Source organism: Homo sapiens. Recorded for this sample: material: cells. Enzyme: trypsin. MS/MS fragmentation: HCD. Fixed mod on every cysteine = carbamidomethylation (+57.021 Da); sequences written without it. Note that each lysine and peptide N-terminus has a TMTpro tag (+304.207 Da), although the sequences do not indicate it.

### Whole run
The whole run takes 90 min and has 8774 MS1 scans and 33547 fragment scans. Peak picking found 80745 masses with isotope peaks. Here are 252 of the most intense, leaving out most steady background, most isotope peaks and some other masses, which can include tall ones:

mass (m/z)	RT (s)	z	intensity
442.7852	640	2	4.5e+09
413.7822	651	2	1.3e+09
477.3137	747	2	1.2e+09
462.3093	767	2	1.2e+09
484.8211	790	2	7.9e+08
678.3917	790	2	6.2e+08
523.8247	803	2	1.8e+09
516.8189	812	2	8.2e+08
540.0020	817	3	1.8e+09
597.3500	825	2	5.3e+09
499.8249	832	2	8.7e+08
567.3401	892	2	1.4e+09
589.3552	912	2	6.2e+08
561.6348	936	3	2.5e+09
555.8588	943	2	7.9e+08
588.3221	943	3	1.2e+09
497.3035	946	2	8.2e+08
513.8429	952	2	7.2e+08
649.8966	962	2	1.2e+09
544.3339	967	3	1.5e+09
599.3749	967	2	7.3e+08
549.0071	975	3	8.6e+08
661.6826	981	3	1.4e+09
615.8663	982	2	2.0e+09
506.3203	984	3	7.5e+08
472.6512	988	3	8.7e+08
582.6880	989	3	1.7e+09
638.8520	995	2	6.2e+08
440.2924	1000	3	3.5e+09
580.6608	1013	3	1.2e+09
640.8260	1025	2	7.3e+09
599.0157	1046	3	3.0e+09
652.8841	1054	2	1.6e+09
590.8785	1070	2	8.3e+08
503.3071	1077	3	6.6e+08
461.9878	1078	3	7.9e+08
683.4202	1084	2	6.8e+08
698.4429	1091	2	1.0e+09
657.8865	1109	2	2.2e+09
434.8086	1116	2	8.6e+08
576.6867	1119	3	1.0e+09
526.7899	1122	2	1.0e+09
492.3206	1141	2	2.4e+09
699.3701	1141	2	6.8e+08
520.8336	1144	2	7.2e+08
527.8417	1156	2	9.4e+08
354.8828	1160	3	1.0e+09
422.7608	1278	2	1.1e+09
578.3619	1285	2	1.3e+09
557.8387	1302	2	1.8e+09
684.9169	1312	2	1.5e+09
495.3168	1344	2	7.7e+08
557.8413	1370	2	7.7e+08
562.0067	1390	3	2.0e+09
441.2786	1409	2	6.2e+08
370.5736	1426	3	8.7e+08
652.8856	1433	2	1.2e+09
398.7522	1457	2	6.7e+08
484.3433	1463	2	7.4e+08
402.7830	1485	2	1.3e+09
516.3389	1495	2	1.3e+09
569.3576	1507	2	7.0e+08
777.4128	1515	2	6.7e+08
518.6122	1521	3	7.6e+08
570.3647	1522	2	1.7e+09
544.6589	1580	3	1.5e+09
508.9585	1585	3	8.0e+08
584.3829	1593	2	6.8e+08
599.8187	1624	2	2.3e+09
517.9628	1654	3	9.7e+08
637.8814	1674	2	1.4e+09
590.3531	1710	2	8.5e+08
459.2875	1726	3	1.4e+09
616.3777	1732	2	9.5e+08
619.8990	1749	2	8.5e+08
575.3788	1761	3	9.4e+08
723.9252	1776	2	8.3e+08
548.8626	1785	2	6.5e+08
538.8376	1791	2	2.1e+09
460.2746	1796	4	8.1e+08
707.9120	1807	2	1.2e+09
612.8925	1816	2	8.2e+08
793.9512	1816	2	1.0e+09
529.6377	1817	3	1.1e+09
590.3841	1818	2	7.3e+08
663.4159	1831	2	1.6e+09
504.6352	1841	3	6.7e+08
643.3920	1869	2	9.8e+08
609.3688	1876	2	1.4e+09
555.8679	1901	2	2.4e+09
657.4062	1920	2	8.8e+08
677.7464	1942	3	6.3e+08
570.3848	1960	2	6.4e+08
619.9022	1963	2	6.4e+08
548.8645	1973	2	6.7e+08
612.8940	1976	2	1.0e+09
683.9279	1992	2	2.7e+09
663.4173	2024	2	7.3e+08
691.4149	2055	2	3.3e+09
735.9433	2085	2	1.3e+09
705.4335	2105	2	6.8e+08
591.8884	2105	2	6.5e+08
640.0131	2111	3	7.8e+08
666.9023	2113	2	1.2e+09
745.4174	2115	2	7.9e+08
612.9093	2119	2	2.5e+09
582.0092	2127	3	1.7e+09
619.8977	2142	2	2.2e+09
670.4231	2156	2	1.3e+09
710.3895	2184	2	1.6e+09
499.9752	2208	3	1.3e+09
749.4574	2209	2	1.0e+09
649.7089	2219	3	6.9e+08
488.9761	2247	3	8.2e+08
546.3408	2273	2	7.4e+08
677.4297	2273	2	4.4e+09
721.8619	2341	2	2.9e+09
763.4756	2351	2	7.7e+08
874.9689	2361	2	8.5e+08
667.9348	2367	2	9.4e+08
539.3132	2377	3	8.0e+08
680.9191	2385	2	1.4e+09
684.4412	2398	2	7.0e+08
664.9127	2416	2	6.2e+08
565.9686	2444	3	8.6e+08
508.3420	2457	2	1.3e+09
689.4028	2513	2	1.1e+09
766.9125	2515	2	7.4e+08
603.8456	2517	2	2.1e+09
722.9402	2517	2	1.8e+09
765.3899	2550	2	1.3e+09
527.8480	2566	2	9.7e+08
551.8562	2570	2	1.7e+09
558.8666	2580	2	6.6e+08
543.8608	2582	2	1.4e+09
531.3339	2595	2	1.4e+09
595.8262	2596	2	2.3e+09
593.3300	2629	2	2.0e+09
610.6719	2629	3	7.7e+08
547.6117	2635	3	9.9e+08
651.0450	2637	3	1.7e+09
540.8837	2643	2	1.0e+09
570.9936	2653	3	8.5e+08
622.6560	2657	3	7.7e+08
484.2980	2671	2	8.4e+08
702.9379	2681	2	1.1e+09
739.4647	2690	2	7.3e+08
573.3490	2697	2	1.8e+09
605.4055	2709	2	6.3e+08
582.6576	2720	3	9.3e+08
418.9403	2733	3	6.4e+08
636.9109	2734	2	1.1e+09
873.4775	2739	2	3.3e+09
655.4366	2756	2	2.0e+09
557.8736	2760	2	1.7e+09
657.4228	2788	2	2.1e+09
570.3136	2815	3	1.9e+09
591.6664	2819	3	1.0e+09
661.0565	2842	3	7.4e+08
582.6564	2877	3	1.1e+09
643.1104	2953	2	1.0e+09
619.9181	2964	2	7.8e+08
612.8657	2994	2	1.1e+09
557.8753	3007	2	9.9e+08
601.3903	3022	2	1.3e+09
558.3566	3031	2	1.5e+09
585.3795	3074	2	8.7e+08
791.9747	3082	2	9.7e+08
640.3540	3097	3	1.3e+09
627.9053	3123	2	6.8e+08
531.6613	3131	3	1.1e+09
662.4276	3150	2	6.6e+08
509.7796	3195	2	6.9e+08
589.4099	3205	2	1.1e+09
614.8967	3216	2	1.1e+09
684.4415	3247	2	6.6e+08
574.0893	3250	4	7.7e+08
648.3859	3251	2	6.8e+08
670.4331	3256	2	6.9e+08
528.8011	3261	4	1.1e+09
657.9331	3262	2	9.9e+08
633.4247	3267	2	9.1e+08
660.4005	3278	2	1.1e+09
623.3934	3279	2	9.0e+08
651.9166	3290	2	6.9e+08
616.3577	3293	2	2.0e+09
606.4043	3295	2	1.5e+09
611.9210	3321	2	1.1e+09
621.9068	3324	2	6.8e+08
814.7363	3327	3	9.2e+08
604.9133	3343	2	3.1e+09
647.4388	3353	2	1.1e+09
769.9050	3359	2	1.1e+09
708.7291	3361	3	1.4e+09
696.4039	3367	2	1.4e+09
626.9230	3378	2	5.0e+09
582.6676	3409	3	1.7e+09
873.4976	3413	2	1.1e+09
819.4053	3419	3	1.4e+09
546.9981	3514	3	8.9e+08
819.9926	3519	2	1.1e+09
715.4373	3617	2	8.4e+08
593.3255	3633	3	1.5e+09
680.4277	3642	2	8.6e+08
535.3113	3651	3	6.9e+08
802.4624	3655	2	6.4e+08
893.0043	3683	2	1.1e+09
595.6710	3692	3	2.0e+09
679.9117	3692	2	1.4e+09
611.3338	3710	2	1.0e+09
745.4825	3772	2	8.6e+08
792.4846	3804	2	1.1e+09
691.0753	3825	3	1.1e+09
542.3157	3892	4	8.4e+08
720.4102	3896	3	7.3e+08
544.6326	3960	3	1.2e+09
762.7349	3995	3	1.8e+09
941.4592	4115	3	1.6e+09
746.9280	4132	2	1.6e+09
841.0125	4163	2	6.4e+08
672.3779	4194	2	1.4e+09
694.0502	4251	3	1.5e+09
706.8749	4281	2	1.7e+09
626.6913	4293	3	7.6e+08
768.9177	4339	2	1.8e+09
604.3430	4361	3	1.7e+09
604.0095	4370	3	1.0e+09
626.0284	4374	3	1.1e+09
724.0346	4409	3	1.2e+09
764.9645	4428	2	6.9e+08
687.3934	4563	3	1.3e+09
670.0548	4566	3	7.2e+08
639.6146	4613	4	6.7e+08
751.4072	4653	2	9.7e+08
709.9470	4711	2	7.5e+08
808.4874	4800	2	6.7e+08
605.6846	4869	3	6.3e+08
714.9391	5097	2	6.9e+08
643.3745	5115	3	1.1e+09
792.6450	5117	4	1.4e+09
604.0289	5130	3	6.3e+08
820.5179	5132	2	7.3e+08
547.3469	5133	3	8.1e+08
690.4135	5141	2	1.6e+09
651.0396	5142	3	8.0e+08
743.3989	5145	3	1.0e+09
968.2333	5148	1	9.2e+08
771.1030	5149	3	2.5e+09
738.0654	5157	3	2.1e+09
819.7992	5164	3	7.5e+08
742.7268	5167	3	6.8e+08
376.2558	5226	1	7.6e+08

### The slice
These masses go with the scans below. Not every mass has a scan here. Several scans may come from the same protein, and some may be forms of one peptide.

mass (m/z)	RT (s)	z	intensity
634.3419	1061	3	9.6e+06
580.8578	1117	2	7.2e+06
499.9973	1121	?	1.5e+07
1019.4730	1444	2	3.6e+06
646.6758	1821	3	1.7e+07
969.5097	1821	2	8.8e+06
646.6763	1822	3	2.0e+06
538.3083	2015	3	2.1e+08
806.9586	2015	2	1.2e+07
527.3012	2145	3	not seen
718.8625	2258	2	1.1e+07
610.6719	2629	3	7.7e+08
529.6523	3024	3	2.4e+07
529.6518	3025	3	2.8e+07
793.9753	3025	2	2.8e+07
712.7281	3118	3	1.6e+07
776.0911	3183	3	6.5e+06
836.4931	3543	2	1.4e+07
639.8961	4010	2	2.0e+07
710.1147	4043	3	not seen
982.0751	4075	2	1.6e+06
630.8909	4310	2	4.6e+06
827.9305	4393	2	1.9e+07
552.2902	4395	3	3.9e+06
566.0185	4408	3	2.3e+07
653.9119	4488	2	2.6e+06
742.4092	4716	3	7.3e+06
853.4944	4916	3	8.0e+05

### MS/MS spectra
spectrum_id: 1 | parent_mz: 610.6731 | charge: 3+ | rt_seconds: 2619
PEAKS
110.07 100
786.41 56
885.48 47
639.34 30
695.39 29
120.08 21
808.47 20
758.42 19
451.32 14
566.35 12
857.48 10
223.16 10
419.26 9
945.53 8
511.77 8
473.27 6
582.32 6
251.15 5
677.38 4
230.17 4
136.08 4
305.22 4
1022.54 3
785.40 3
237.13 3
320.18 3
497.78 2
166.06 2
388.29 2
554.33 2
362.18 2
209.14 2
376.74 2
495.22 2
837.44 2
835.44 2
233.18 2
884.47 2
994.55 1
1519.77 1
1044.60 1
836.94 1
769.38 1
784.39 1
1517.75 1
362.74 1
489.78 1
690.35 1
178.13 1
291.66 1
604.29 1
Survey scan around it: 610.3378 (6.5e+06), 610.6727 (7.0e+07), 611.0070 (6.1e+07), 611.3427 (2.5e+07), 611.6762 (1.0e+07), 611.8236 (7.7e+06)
Assigned peaks: y1 (451.32), y2 (566.35), y3 (695.39), y4 (808.47), y5 (945.53), y5^2 (473.27), y6 (1044.60), b1 (419.26), b2 (582.32), b3 (639.34), b4 (786.41), b5 (885.48), b6 (1022.54), b6^2 (511.77), b9^2 (690.35), y3-18 (677.38), b4-17 (769.38), a2 (554.33), a4 (758.42), a5 (857.48), a6 (994.55), internal VH-28 (209.14), internal HI-28 (223.16), internal VH (237.13), internal HI (251.15), internal HIED (495.22), Imm-H (110.07), Imm-F (120.08), Imm-Y (136.08), tag ion (305.22)
ID: NYGFVHIEDK
Confidence in the match: 0.99

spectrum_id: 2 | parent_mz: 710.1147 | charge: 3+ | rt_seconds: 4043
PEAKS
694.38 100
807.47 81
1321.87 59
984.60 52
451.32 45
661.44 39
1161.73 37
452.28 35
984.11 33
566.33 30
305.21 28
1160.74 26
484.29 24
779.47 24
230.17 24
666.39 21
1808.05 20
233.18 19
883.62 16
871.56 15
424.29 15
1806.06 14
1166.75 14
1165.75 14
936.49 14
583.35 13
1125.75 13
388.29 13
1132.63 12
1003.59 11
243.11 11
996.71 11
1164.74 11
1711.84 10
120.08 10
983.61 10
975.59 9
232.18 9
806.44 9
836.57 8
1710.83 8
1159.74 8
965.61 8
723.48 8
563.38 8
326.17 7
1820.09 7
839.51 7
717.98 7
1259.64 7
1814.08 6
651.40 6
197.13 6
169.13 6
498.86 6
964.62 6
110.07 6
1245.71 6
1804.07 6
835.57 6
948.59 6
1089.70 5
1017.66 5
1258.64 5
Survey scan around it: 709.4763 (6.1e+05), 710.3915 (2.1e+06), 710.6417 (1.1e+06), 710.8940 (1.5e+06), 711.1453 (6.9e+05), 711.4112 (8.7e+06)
Assigned peaks: y1 (451.32), y2 (883.62), y3 (996.71), y3^2 (498.86), y4 (1125.75), y4^2 (563.38), y6 (1321.87), y6^2 (661.44), y7^2 (717.98), b1 (452.28), b2 (566.33), b3 (694.38), b4 (807.47), b6 (1003.59), b7 (1132.63), b8 (1245.71), b9^2 (839.51), a1 (424.29), a3 (666.39), a4 (779.47), a6 (975.59), internal PV-28 (169.13), internal PV (197.13), internal NQ (243.11), internal PVE (326.17), internal PVELK (871.56), Imm-F (120.08), tag ion (305.21)
ID: FNQLPVELKK
Confidence in the match: 0.99

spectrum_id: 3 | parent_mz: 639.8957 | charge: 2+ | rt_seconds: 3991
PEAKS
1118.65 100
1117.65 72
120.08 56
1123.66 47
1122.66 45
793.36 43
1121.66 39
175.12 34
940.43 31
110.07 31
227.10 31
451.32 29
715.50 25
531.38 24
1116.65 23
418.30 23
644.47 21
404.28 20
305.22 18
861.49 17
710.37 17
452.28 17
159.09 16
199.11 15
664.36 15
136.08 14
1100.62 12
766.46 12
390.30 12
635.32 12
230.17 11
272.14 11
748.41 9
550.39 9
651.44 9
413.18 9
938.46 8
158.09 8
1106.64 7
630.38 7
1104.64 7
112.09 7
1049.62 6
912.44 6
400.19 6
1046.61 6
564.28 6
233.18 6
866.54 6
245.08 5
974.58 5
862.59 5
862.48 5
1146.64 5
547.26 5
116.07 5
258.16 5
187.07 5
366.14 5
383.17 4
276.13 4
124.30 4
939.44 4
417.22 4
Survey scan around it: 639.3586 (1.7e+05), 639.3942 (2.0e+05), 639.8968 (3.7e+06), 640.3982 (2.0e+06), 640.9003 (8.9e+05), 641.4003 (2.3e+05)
Assigned peaks: y1 (175.12), y3 (417.22), y4 (564.28), y5 (635.32), y6 (748.41), y7 (861.49), b1 (418.30), b2 (531.38), b3 (644.47), b4 (715.50), b5 (862.59), y1-17 (158.09), y2-17 (272.14), y3-17 (400.19), y4-17 (547.26), a1 (390.30), Imm-R-17 (112.09), Imm-F (120.08), tag ion (305.22)
ID: LLIAFQNR
Confidence in the match: 0.99

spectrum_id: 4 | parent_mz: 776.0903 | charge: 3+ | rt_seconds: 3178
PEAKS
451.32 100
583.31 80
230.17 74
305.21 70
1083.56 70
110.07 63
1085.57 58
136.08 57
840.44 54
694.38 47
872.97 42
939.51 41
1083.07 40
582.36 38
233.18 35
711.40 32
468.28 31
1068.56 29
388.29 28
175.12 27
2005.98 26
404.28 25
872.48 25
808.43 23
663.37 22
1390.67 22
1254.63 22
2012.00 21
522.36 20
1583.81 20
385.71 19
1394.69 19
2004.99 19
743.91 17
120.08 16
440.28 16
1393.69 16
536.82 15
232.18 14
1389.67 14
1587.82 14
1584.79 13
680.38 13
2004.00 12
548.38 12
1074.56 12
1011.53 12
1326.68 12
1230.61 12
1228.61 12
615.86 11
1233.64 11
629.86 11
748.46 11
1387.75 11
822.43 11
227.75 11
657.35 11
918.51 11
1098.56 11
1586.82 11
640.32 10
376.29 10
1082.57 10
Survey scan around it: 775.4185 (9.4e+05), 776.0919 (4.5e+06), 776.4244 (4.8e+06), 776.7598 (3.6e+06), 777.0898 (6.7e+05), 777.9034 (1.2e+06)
Assigned peaks: y1 (451.32), y2 (582.36), y3 (711.40), y4 (840.44), y5 (939.51), y6 (1068.56), y7 (1254.63), y9^2 (872.48), b1 (468.28), b2 (583.31), b3 (640.32), b4^2 (536.82), b5^2 (629.86), b6 (1387.75), b6^2 (694.38), b7^2 (743.91), b8^2 (808.43), y4-18 (822.43), a1 (440.28), Imm-Y (136.08), tag ion (305.21)
ID: YDGKWEVEEMK
Confidence in the match: 0.99

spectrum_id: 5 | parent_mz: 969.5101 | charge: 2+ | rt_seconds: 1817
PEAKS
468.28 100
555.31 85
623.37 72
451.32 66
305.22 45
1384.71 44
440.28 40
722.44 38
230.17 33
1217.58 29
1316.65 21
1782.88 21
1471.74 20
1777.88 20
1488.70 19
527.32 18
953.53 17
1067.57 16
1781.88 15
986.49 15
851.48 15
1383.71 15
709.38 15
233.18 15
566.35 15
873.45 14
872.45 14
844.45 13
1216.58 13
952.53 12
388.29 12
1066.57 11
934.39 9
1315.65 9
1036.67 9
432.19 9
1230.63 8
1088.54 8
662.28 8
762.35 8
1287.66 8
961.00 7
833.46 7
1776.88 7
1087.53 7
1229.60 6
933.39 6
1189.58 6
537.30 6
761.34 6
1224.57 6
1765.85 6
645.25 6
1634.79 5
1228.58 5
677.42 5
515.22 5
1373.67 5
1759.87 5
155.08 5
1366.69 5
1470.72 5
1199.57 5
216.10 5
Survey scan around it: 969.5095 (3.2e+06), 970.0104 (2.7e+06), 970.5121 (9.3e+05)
Assigned peaks: y1 (451.32), y2 (566.35), y3 (623.37), y4 (722.44), y5 (851.48), y6 (952.53), y7 (1066.57), y10 (1383.71), y11 (1470.72), b1 (468.28), b2 (555.31), b4 (709.38), b5 (872.45), b6 (986.49), b7 (1087.53), b8 (1216.58), b9 (1315.65), y5-18 (833.46), y10-17 (1366.69), b2-18 (537.30), b8-17 (1199.57), a1 (440.28), a2 (527.32), a5 (844.45), a9 (1287.66), parent-17^2 (961.00), internal PG (155.08), internal NT (216.10), internal PGYN (432.19), internal PGYNTE (662.28), tag ion (305.22), b5 13C (873.45), b7 13C (1088.54)
ID: YSPGYNTEVGDK
Confidence in the match: 0.99

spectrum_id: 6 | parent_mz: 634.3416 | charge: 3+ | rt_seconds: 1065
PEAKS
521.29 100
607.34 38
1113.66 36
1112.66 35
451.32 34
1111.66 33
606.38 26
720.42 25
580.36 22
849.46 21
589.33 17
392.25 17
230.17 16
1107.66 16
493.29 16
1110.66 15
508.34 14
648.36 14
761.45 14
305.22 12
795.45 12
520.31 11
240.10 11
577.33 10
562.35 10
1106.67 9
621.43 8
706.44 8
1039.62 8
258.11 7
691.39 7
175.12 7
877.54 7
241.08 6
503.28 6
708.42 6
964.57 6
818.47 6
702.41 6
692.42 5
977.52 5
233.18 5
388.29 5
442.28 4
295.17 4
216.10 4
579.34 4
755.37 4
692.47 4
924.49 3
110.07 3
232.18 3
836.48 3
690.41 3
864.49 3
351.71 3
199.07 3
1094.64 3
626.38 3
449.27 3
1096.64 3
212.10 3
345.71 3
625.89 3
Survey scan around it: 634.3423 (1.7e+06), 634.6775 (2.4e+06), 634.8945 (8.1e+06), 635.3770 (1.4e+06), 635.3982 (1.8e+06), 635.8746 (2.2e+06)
Assigned peaks: y1 (451.32), y2 (580.36), y3 (708.42), y4 (795.45), y5 (924.49), b1 (392.25), b2 (520.31), b3 (607.34), b4 (720.42), b5 (849.46), b6 (977.52), y2-18 (562.35), y3-18 (690.41), y3-17 (691.39), y3-18^2 (345.71), b2-17 (503.28), b3-18 (589.33), b4-18 (702.41), a3 (579.34), a4 (692.42), tag ion (305.22)
ID: SQSIEQESQEK
Confidence in the match: 0.99

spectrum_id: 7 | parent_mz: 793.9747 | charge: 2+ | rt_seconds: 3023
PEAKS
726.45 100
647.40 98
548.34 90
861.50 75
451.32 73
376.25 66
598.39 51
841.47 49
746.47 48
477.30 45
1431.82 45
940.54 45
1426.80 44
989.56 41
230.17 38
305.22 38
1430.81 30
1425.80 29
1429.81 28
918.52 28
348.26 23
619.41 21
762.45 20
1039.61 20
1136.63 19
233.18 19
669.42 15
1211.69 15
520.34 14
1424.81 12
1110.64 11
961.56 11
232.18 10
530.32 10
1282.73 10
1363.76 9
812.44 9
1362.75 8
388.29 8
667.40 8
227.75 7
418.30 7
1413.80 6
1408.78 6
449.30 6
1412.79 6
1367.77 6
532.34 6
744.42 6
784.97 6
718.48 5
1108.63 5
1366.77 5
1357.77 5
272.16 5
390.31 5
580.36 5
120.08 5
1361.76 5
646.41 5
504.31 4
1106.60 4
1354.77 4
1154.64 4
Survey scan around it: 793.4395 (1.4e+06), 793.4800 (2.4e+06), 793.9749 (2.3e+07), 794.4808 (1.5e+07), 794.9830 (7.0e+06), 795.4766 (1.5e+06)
Assigned peaks: y1 (451.32), y2 (598.39), y3 (669.42), y4 (726.45), y5 (841.47), y6 (940.54), y7 (1039.61), y8 (1110.64), y9 (1211.69), b1 (376.25), b2 (477.30), b3 (548.34), b4 (647.40), b5 (746.47), b6 (861.50), b7 (918.52), b8 (989.56), b9 (1136.63), b3-18 (530.32), a1 (348.26), a2 (449.30), a3 (520.34), a4 (619.41), a5 (718.48), a8 (961.56), a9 (1108.63), parent-18^2 (784.97), internal TAV (272.16), Imm-F (120.08), tag ion (305.22)
ID: ATAVVDGAFK
Confidence in the match: 0.99

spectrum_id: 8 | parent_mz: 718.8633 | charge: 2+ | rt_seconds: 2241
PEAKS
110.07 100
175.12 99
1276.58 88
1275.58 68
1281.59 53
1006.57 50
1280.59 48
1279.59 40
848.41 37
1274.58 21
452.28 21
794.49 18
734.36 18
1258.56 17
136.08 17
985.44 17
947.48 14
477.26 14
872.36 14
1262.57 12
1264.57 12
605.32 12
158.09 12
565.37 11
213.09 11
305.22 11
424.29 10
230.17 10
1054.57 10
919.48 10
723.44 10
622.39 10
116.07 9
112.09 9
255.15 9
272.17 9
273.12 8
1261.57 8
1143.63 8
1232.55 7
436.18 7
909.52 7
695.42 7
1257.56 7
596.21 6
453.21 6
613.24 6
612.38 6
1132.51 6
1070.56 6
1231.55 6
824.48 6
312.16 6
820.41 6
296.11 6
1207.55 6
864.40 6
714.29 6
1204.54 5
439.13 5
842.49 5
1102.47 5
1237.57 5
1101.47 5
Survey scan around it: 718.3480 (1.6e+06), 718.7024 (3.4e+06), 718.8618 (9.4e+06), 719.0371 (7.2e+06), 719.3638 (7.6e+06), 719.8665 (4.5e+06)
Assigned peaks: y1 (175.12), y3 (453.21), y4 (613.24), y5 (714.29), y7 (872.36), y8 (985.44), b1 (452.28), b2 (565.37), b3 (622.39), b4 (723.44), b5 (824.48), y1-17 (158.09), y2-17 (273.12), y3-17 (436.18), y4-17 (596.21), a1 (424.29), internal CYD (439.13), Imm-R-17 (112.09), Imm-Y (136.08), tag ion (305.22)
ID: FLGTTCYDR
Confidence in the match: 0.99
Another precursor seems to contribute: GDQENVHPDVM[Oxidation]LVQPR/3 at m/z 718.70, with y2 (272.17), b2 (477.26), b3 (605.32), y5 (612.38), b4 (734.36), b5 (848.41), b6 (947.48), y9 (1070.56)

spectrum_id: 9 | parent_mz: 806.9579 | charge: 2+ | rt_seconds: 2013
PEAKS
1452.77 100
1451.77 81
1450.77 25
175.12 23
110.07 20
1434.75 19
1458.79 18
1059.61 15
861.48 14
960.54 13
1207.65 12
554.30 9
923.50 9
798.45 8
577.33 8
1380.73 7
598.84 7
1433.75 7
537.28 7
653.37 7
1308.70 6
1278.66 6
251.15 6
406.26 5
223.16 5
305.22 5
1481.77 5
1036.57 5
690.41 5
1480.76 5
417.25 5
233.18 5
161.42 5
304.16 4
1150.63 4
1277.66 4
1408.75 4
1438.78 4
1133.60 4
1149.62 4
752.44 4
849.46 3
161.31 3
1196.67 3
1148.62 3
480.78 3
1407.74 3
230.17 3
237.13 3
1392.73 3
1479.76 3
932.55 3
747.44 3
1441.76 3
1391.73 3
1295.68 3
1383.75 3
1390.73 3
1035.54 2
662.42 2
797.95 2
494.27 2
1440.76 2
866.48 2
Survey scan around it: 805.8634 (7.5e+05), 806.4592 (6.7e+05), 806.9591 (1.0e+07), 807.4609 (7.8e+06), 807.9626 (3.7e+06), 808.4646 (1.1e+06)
Assigned peaks: y1 (175.12), y2 (304.16), y3 (417.25), y4 (554.30), y5 (653.37), y6 (752.44), y7 (866.48), y8 (923.50), y10 (1150.63), y11 (1207.65), b1 (406.26), b3 (577.33), b4 (690.41), b5 (747.44), b6 (861.48), b7 (960.54), b8 (1059.61), b9 (1196.67), b9^2 (598.84), b11 (1438.78), y4-17 (537.28), y7-17 (849.46), y10-17 (1133.60), a4 (662.42), a7 (932.55), parent-18^2 (797.95), parent-17^2 (798.45), Imm-H (110.07), tag ion (305.22)
ID: TGNLGNVVHIER
Confidence in the match: 0.99

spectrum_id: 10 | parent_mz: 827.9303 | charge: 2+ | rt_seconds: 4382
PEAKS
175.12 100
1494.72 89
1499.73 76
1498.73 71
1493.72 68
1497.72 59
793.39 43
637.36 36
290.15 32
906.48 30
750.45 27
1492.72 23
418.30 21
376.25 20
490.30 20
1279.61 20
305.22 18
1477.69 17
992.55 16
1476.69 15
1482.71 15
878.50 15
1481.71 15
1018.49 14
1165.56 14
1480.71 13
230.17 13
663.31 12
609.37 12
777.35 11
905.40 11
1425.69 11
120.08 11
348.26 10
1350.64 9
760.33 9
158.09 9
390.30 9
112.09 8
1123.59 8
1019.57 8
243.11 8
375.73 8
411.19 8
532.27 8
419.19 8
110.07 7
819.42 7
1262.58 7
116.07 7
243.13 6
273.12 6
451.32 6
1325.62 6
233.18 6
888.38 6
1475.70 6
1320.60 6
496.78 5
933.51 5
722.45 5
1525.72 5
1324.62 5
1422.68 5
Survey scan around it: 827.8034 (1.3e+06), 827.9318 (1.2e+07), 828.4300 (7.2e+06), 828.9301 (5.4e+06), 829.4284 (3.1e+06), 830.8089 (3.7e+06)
Assigned peaks: y1 (175.12), y2 (290.15), y3 (419.19), y4 (532.27), y5 (663.31), y6 (777.35), y7 (905.40), y8 (1018.49), y9 (1165.56), y10 (1279.61), b1 (376.25), b2 (490.30), b3 (637.36), b4 (750.45), b5 (878.50), b6 (992.55), b7 (1123.59), y1-17 (158.09), y2-17 (273.12), y6-17 (760.33), y7-17 (888.38), y10-17 (1262.58), a1 (348.26), a3 (609.37), a4 (722.45), parent-17^2 (819.42), Imm-R-17 (112.09), Imm-F (120.08), tag ion (305.22)
ID: ANFLQNMIEDR
Confidence in the match: 0.99

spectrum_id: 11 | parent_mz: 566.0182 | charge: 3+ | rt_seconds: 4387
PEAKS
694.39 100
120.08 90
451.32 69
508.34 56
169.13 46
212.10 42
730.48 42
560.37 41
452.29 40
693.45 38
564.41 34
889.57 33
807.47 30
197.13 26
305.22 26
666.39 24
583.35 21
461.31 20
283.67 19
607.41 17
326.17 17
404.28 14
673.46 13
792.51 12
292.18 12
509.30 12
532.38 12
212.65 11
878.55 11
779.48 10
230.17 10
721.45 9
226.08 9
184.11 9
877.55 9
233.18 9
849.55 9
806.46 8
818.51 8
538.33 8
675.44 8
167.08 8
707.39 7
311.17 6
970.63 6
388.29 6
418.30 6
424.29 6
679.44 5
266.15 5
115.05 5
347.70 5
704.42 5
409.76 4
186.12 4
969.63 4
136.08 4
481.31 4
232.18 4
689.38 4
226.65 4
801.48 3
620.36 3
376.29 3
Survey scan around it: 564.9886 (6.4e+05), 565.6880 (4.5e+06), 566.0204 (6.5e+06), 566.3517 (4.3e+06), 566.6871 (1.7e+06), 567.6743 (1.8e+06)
Relative to scan 2, the neutral mass is about 432.29 Da lighter. The peaks in common include scan 2's b1, b3, b4 and y1. Moved by the same mass: that scan's y4 to 693.45 (y3 here), y6 to 889.57 (y5 here).
Assigned peaks: y1 (451.32), y2 (564.41), y3 (693.45), y4 (792.51), y5 (889.57), b1 (452.29), b3 (694.39), b4 (807.47), y3-18 (675.44), a1 (424.29), a2 (538.33), a3 (666.39), a4 (779.48), internal PV-28 (169.13), internal PV (197.13), internal PVE (326.17), Imm-F (120.08), tag ion (305.22)
ID: FNQLPVELK
Confidence in the match: 0.90
Another precursor seems to contribute: VGVIGFPNVGK/3 at m/z 565.69, with b2 (461.31), y2 (508.34), b3 (560.37), y3 (607.41), b4 (673.46), y4 (721.45), b5 (730.48), y5 (818.51), b6 (877.55)

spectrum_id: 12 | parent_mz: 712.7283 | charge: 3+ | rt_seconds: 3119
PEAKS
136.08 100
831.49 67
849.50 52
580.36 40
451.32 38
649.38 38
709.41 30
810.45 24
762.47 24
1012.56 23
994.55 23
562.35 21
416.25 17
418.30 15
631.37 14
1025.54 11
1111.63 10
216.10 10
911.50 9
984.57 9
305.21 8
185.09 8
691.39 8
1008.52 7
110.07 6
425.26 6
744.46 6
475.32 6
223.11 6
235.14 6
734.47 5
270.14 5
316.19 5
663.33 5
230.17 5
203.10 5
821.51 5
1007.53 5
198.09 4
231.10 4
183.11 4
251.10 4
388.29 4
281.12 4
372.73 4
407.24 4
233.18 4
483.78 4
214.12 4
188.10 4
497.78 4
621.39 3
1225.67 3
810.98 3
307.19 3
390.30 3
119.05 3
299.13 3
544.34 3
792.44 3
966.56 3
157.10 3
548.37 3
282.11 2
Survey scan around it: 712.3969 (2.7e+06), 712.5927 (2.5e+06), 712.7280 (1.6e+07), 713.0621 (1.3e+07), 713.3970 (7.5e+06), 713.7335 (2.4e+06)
Assigned peaks: y1 (451.32), y2 (580.36), y3 (709.41), y4 (810.45), y5 (911.50), y6 (1025.54), b1 (418.30), b2 (475.32), b3 (562.35), b4 (649.38), b5 (762.47), b6 (849.50), b7 (1012.56), b8 (1111.63), b9 (1225.67), y3-18 (691.39), y4-18 (792.44), y6-18 (1007.53), y6-17 (1008.52), b3-18 (544.34), b4-18 (631.37), b5-18 (744.46), b6-18 (831.49), b7-18 (994.55), a1 (390.30), a4 (621.39), a5 (734.47), a6 (821.51), a7 (984.57), internal TT-18 (185.09), internal NT-28 (188.10), internal NT-18 (198.09), internal TT (203.10), internal VN (214.12), internal NT (216.10), internal SY-28 (223.11), internal TE (231.10), internal SY (251.10), Imm-Y (136.08), tag ion (305.21)
ID: IGSSLSYVNTTEEK
Confidence in the match: 0.99

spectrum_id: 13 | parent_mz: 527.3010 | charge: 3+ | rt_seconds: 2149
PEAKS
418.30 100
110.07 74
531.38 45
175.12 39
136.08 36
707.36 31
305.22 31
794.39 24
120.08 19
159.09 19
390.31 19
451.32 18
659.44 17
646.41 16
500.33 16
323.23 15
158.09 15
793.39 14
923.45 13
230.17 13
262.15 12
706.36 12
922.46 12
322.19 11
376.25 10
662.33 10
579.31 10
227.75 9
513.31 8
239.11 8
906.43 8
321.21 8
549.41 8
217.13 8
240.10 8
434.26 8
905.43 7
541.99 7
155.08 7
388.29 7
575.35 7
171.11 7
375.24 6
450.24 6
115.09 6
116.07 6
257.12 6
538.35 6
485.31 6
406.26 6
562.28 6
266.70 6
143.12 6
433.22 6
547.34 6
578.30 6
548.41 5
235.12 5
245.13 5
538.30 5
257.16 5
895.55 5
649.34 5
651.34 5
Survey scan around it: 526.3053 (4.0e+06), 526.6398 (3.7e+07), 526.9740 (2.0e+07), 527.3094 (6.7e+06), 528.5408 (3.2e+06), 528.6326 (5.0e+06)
Assigned peaks: y1 (175.12), y2 (322.19), y3 (450.24), y4 (578.30), y5 (649.34), y6 (706.36), y7 (793.39), b1 (418.30), b2 (531.38), b3 (659.44), y1-17 (158.09), y3-17 (433.22), a1 (390.31), internal GAQ (257.12), Imm-F (120.08), tag ion (305.22)
ID: LLQQSGAQQFR
Confidence in the match: 0.99

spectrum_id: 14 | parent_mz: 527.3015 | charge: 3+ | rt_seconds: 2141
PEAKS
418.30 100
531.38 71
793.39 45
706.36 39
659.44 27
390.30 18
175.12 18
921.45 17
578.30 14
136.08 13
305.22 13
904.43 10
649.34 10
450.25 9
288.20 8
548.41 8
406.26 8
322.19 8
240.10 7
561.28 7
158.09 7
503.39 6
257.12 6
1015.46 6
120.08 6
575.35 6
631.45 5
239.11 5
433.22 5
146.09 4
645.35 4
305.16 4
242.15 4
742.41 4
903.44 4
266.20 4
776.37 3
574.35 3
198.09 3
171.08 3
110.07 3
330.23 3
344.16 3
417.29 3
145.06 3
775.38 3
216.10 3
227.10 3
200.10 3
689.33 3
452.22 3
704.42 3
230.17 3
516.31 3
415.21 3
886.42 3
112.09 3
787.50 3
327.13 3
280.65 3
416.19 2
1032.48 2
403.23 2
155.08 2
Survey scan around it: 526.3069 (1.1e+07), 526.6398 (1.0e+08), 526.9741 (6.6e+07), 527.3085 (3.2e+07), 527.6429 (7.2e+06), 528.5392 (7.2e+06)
Same precursor as scan 13 and at about the same time. Recurring here: that scan's b3, y1, y2, y3, y4, y5, y6 and y7.
Assigned peaks: y1 (175.12), y2 (322.19), y3 (450.25), y4 (578.30), y5 (649.34), y6 (706.36), y7 (793.39), y8 (921.45), b1 (418.30), b2 (531.38), b3 (659.44), b4 (787.50), y1-17 (158.09), y2-17 (305.16), y3-17 (433.22), y4-17 (561.28), y6-17 (689.33), y7-18 (775.38), y7-17 (776.37), y8-18 (903.44), y8-17 (904.43), y8-18^2 (452.22), y9-17 (1032.48), a1 (390.30), a2 (503.39), a3 (631.45), internal SG (145.06), internal QS-18 (198.09), internal AQ (200.10), internal QS (216.10), internal LQ (242.15), internal QQ (257.12), internal QQS (344.16), Imm-R-17 (112.09), Imm-F (120.08), tag ion (305.22)
ID: LLQQSGAQQFR
Confidence in the match: 0.99

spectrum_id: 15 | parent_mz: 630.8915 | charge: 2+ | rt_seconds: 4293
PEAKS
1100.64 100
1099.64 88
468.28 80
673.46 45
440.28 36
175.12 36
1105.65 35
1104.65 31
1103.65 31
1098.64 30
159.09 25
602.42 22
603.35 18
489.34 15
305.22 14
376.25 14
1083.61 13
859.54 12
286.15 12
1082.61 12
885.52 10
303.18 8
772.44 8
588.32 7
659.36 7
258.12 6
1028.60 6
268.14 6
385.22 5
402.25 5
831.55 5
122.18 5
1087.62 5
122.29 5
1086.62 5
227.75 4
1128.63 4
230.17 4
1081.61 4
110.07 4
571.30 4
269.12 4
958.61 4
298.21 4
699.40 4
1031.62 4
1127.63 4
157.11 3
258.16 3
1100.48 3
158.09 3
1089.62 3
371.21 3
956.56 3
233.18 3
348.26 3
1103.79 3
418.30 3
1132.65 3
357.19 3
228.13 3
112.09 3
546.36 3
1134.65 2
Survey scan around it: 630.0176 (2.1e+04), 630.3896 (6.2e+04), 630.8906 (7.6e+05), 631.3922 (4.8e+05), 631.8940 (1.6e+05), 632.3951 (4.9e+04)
Assigned peaks: y1 (175.12), y2 (303.18), y3 (402.25), y4 (588.32), y5 (659.36), y6 (772.44), y7 (885.52), b1 (376.25), b2 (489.34), b3 (602.42), b4 (673.46), b5 (859.54), b6 (958.61), y1-18 (157.11), y1-17 (158.09), y2-17 (286.15), y3-17 (385.22), y4-17 (571.30), a1 (348.26), a5 (831.55), internal LLA (298.21), internal AWV (357.19), internal LAW (371.21), Imm-R-17 (112.09), Imm-W (159.09), tag ion (305.22)
ID: ALLAWVQR
Confidence in the match: 0.99

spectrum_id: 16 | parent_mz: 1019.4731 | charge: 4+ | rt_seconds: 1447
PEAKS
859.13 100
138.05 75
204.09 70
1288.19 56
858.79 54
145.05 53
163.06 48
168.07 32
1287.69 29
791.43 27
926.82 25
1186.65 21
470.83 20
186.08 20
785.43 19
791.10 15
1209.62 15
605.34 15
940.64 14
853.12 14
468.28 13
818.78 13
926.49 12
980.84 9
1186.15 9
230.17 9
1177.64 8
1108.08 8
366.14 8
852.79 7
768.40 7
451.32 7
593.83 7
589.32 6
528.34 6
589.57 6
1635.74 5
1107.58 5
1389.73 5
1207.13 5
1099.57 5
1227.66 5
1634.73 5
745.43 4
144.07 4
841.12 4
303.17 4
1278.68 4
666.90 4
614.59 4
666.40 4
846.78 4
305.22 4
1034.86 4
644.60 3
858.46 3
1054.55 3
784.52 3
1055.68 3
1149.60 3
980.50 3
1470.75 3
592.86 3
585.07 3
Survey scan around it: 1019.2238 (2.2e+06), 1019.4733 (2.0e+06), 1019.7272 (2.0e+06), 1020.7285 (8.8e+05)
Assigned peaks: y1 (451.32), y3 (940.64), y3^2 (470.83), y4 (1055.68), y4^2 (528.34), y5^2 (592.86), y6^2 (666.40), y8^2 (745.43), b1 (468.28), b2 (605.34), b2^2 (303.17), b3 (768.40), ox HexNAc fragment (138.05), ox HexNAc fragment (144.07), ox HexNAc-2H2O (168.07), ox HexNAc-H2O (186.08), ox HexNAc (204.09), ox HexHexNAc (366.14), Y0^3 (791.10), Y1^3 (858.79), Y2^3 (926.49), Y3^3 (980.50), Y0^2 (1186.15), Y1^2 (1287.69), tag ion (305.22), y6^2 13C (666.90), Y0^3 13C (791.43), Y1^3 13C (859.13), Y2^3 13C (926.82), Y3^3 13C (980.84), Y0^2 13C (1186.65), Y1^2 13C (1288.19)
ID: YHYN[Glycan:HexNAc2Hex8]GTFEDGKK selected as M+1
Confidence in the match: 0.90

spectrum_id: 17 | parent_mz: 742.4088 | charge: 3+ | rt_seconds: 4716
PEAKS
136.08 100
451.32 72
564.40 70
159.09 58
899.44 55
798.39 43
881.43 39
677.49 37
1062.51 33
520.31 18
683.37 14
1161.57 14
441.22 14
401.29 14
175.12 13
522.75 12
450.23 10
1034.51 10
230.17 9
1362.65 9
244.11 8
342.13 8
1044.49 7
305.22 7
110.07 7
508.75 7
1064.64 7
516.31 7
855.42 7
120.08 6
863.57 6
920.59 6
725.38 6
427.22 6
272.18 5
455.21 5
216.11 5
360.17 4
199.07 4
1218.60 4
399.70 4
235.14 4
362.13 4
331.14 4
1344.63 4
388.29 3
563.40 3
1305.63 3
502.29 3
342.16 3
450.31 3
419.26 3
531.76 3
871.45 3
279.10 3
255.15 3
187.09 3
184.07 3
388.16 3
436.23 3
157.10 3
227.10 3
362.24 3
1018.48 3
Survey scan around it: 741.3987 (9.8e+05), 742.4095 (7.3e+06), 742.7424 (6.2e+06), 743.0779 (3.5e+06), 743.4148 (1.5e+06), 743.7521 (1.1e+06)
Assigned peaks: y1 (451.32), y2 (564.40), y3 (677.49), y4 (863.57), y5 (920.59), y7 (1064.64), b1 (362.24), b2 (419.26), b3 (520.31), b4 (683.37), b5 (798.39), b6 (899.44), b7 (1062.51), b8 (1161.57), b9 (1218.60), b10 (1305.63), b11 (1362.65), b3-18 (502.29), b6-18 (881.43), b7-18 (1044.49), b11-18 (1344.63), a6 (871.45), a7 (1034.51), internal VG (157.10), internal GW-28 (216.11), internal GW (244.11), internal YD (279.10), internal SGW (331.14), internal GSGW (388.16), Imm-Y (136.08), Imm-W (159.09), tag ion (305.22)
ID: GGTYDTYVGSGWLIK
Confidence in the match: 0.99

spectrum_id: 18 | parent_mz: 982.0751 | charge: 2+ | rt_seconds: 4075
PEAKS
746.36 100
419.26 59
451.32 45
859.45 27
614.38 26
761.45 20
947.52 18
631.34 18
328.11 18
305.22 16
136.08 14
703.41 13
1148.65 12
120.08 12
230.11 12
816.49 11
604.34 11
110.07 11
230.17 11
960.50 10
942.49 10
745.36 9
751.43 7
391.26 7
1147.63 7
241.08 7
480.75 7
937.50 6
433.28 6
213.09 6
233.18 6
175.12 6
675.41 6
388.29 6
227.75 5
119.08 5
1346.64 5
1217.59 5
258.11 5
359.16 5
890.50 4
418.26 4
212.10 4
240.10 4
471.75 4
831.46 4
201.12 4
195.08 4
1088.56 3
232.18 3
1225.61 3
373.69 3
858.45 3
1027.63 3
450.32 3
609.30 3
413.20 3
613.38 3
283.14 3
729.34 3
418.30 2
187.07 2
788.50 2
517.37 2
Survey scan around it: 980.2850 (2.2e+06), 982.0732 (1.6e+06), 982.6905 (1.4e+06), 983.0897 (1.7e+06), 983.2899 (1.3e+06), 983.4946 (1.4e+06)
Assigned peaks: y1 (451.32), y4 (751.43), y5 (937.50), y7 (1147.63), b1 (433.28), b3 (604.34), b4 (703.41), b5 (816.49), a4 (675.41), a5 (788.50), tag ion (305.22)
ID: QGNVLPLWGNEK
Confidence in the match: 0.90

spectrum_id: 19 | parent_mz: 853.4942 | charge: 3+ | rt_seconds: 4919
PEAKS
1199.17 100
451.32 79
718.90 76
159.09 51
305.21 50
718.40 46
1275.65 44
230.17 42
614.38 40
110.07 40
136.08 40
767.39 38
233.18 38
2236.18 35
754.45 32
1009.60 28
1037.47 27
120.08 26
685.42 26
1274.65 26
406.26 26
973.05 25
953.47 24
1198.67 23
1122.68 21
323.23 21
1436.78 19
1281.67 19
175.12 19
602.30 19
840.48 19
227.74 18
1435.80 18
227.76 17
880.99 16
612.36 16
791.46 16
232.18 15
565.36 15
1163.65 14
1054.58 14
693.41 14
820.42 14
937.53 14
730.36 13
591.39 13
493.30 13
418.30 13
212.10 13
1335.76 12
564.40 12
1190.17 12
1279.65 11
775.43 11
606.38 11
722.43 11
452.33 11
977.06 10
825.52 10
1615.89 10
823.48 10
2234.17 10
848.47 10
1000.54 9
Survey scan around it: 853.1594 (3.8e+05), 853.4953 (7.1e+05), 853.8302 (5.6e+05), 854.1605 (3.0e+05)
Assigned peaks: no ion series assigned
ID: no reliable match

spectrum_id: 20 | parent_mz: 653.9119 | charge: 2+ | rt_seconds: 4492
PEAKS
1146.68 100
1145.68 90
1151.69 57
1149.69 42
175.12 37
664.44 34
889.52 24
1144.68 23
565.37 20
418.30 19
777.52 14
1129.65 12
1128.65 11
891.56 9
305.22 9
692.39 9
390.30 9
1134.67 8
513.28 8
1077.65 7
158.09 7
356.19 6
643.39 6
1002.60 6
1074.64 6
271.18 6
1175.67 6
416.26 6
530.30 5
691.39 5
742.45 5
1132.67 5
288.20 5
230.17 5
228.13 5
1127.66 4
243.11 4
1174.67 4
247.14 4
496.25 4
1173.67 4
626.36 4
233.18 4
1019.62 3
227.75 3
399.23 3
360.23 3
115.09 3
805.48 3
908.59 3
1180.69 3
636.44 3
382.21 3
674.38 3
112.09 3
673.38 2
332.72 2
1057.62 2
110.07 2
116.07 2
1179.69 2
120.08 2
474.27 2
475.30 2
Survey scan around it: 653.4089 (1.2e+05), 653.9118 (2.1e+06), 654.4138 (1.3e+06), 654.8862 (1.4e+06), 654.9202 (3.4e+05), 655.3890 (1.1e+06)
Assigned peaks: y1 (175.12), y2 (288.20), y3 (416.26), y4 (530.30), y5 (643.39), y6 (742.45), y7 (889.52), b1 (418.30), b2 (565.37), b3 (664.44), b4 (777.52), b5 (891.56), b6 (1019.62), y1-17 (158.09), y2-17 (271.18), y3-17 (399.23), y4-17 (513.28), y5-17 (626.36), b6-17 (1002.60), a1 (390.30), a3 (636.44), internal LNQ (356.19), internal FVL (360.23), internal FVLN (474.27), Imm-R-17 (112.09), Imm-F (120.08), tag ion (305.22)
ID: IFVLNQLR
Confidence in the match: 0.99

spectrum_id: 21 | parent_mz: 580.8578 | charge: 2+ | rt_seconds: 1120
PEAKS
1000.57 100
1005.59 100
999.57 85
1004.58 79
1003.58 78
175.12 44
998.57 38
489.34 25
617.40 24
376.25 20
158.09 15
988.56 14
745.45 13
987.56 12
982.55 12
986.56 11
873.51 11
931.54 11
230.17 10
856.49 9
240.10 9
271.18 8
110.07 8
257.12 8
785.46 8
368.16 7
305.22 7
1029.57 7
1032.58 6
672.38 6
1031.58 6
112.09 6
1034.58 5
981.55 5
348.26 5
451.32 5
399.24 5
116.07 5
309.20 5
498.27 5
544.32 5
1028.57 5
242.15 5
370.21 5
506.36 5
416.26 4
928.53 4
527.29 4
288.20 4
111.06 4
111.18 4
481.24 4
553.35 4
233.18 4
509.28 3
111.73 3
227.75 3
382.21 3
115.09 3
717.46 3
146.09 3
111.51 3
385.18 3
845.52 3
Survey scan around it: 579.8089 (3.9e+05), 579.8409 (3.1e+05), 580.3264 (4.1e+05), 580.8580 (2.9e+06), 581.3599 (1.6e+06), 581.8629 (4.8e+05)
Assigned peaks: y1 (175.12), y2 (288.20), y3 (416.26), y4 (544.32), y5 (672.38), y6 (785.46), b1 (376.25), b2 (489.34), b3 (617.40), b4 (745.45), b5 (873.51), y1-17 (158.09), y2-17 (271.18), y3-17 (399.24), y4-17 (527.29), a1 (348.26), a4 (717.46), a5 (845.52), internal LQQ (370.21), internal QQQ (385.18), internal LQQQ (498.27), Imm-R-17 (112.09), tag ion (305.22)
ID: ALQQQIR
Confidence in the match: 0.65
Could also be: ALQQQLR - 0.35

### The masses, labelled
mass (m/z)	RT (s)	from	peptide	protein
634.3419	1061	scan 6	SQSIEQESQEK	PRPF38B
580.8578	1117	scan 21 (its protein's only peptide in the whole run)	ALQQQIR (I or L uncertain)	DUS3L (or a close relative) (rests on one peptide)
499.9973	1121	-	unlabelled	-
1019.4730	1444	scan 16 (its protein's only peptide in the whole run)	YHYN[Glycan:HexNAc2Hex8]GTFEDGKK selected as M+1	FKBP10 (rests on one peptide)
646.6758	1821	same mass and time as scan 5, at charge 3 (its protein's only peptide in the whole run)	YSPGYNTEVGDK	NDUFA10 (rests on one peptide)
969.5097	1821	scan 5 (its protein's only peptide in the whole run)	YSPGYNTEVGDK	NDUFA10 (rests on one peptide)
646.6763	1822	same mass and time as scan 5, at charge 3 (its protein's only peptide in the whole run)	YSPGYNTEVGDK	NDUFA10 (rests on one peptide)
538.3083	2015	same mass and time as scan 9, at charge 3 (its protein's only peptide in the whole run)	TGNLGNVVHIER	RPL22L1 (rests on one peptide)
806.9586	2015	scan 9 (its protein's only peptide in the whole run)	TGNLGNVVHIER	RPL22L1 (rests on one peptide)
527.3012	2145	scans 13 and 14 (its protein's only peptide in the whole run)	LLQQSGAQQFR	FYTTD1 (rests on one peptide)
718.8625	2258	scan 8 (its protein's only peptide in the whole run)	FLGTTCYDR	PRPF4 (rests on one peptide)
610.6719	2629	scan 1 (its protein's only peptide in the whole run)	NYGFVHIEDK	RBM4B (or a close relative) (rests on one peptide)
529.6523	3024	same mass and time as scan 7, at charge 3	ATAVVDGAFK	PRDX2
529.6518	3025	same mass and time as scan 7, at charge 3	ATAVVDGAFK	PRDX2
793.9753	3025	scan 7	ATAVVDGAFK	PRDX2
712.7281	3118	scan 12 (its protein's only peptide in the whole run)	IGSSLSYVNTTEEK	USP32 (rests on one peptide)
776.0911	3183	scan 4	YDGKWEVEEMK	CANX
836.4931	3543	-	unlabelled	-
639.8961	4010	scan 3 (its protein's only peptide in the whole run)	LLIAFQNR	CBX4 (rests on one peptide)
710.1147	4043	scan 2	FNQLPVELKK	ABHD10
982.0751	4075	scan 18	QGNVLPLWGNEK	PRPF38B
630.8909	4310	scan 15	ALLAWVQR	CLMN
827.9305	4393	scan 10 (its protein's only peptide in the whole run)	ANFLQNMIEDR	SEC24A (rests on one peptide)
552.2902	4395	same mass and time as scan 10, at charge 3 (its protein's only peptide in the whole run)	ANFLQNMIEDR	SEC24A (rests on one peptide)
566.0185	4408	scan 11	FNQLPVELK	ABHD10
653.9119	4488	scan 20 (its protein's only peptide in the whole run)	IFVLNQLR	EIF2AK4 (rests on one peptide)
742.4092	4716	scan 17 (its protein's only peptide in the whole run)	GGTYDTYVGSGWLIK	FKBP10 (rests on one peptide)
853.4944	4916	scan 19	unlabelled	-

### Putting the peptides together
- Scans 2 and 11: 2 peptides of Palmitoyl-protein thioesterase ABHD10, mitochondrial (ABHD10, Q9NUJ1). These scans cover residues 186-195 of its 306 residues.
- Scans 6 and 18: 2 peptides of Pre-mRNA-splicing factor 38B (PRPF38B, Q5VTL8). These scans cover residues 43-54 and 527-537 of its 546 residues.
- Scans 16 and 17: 2 peptides of Peptidyl-prolyl cis-trans isomerase FKBP10 (FKBP10, Q96AY3). These scans cover residues 67-78 and 198-212 of its 582 residues.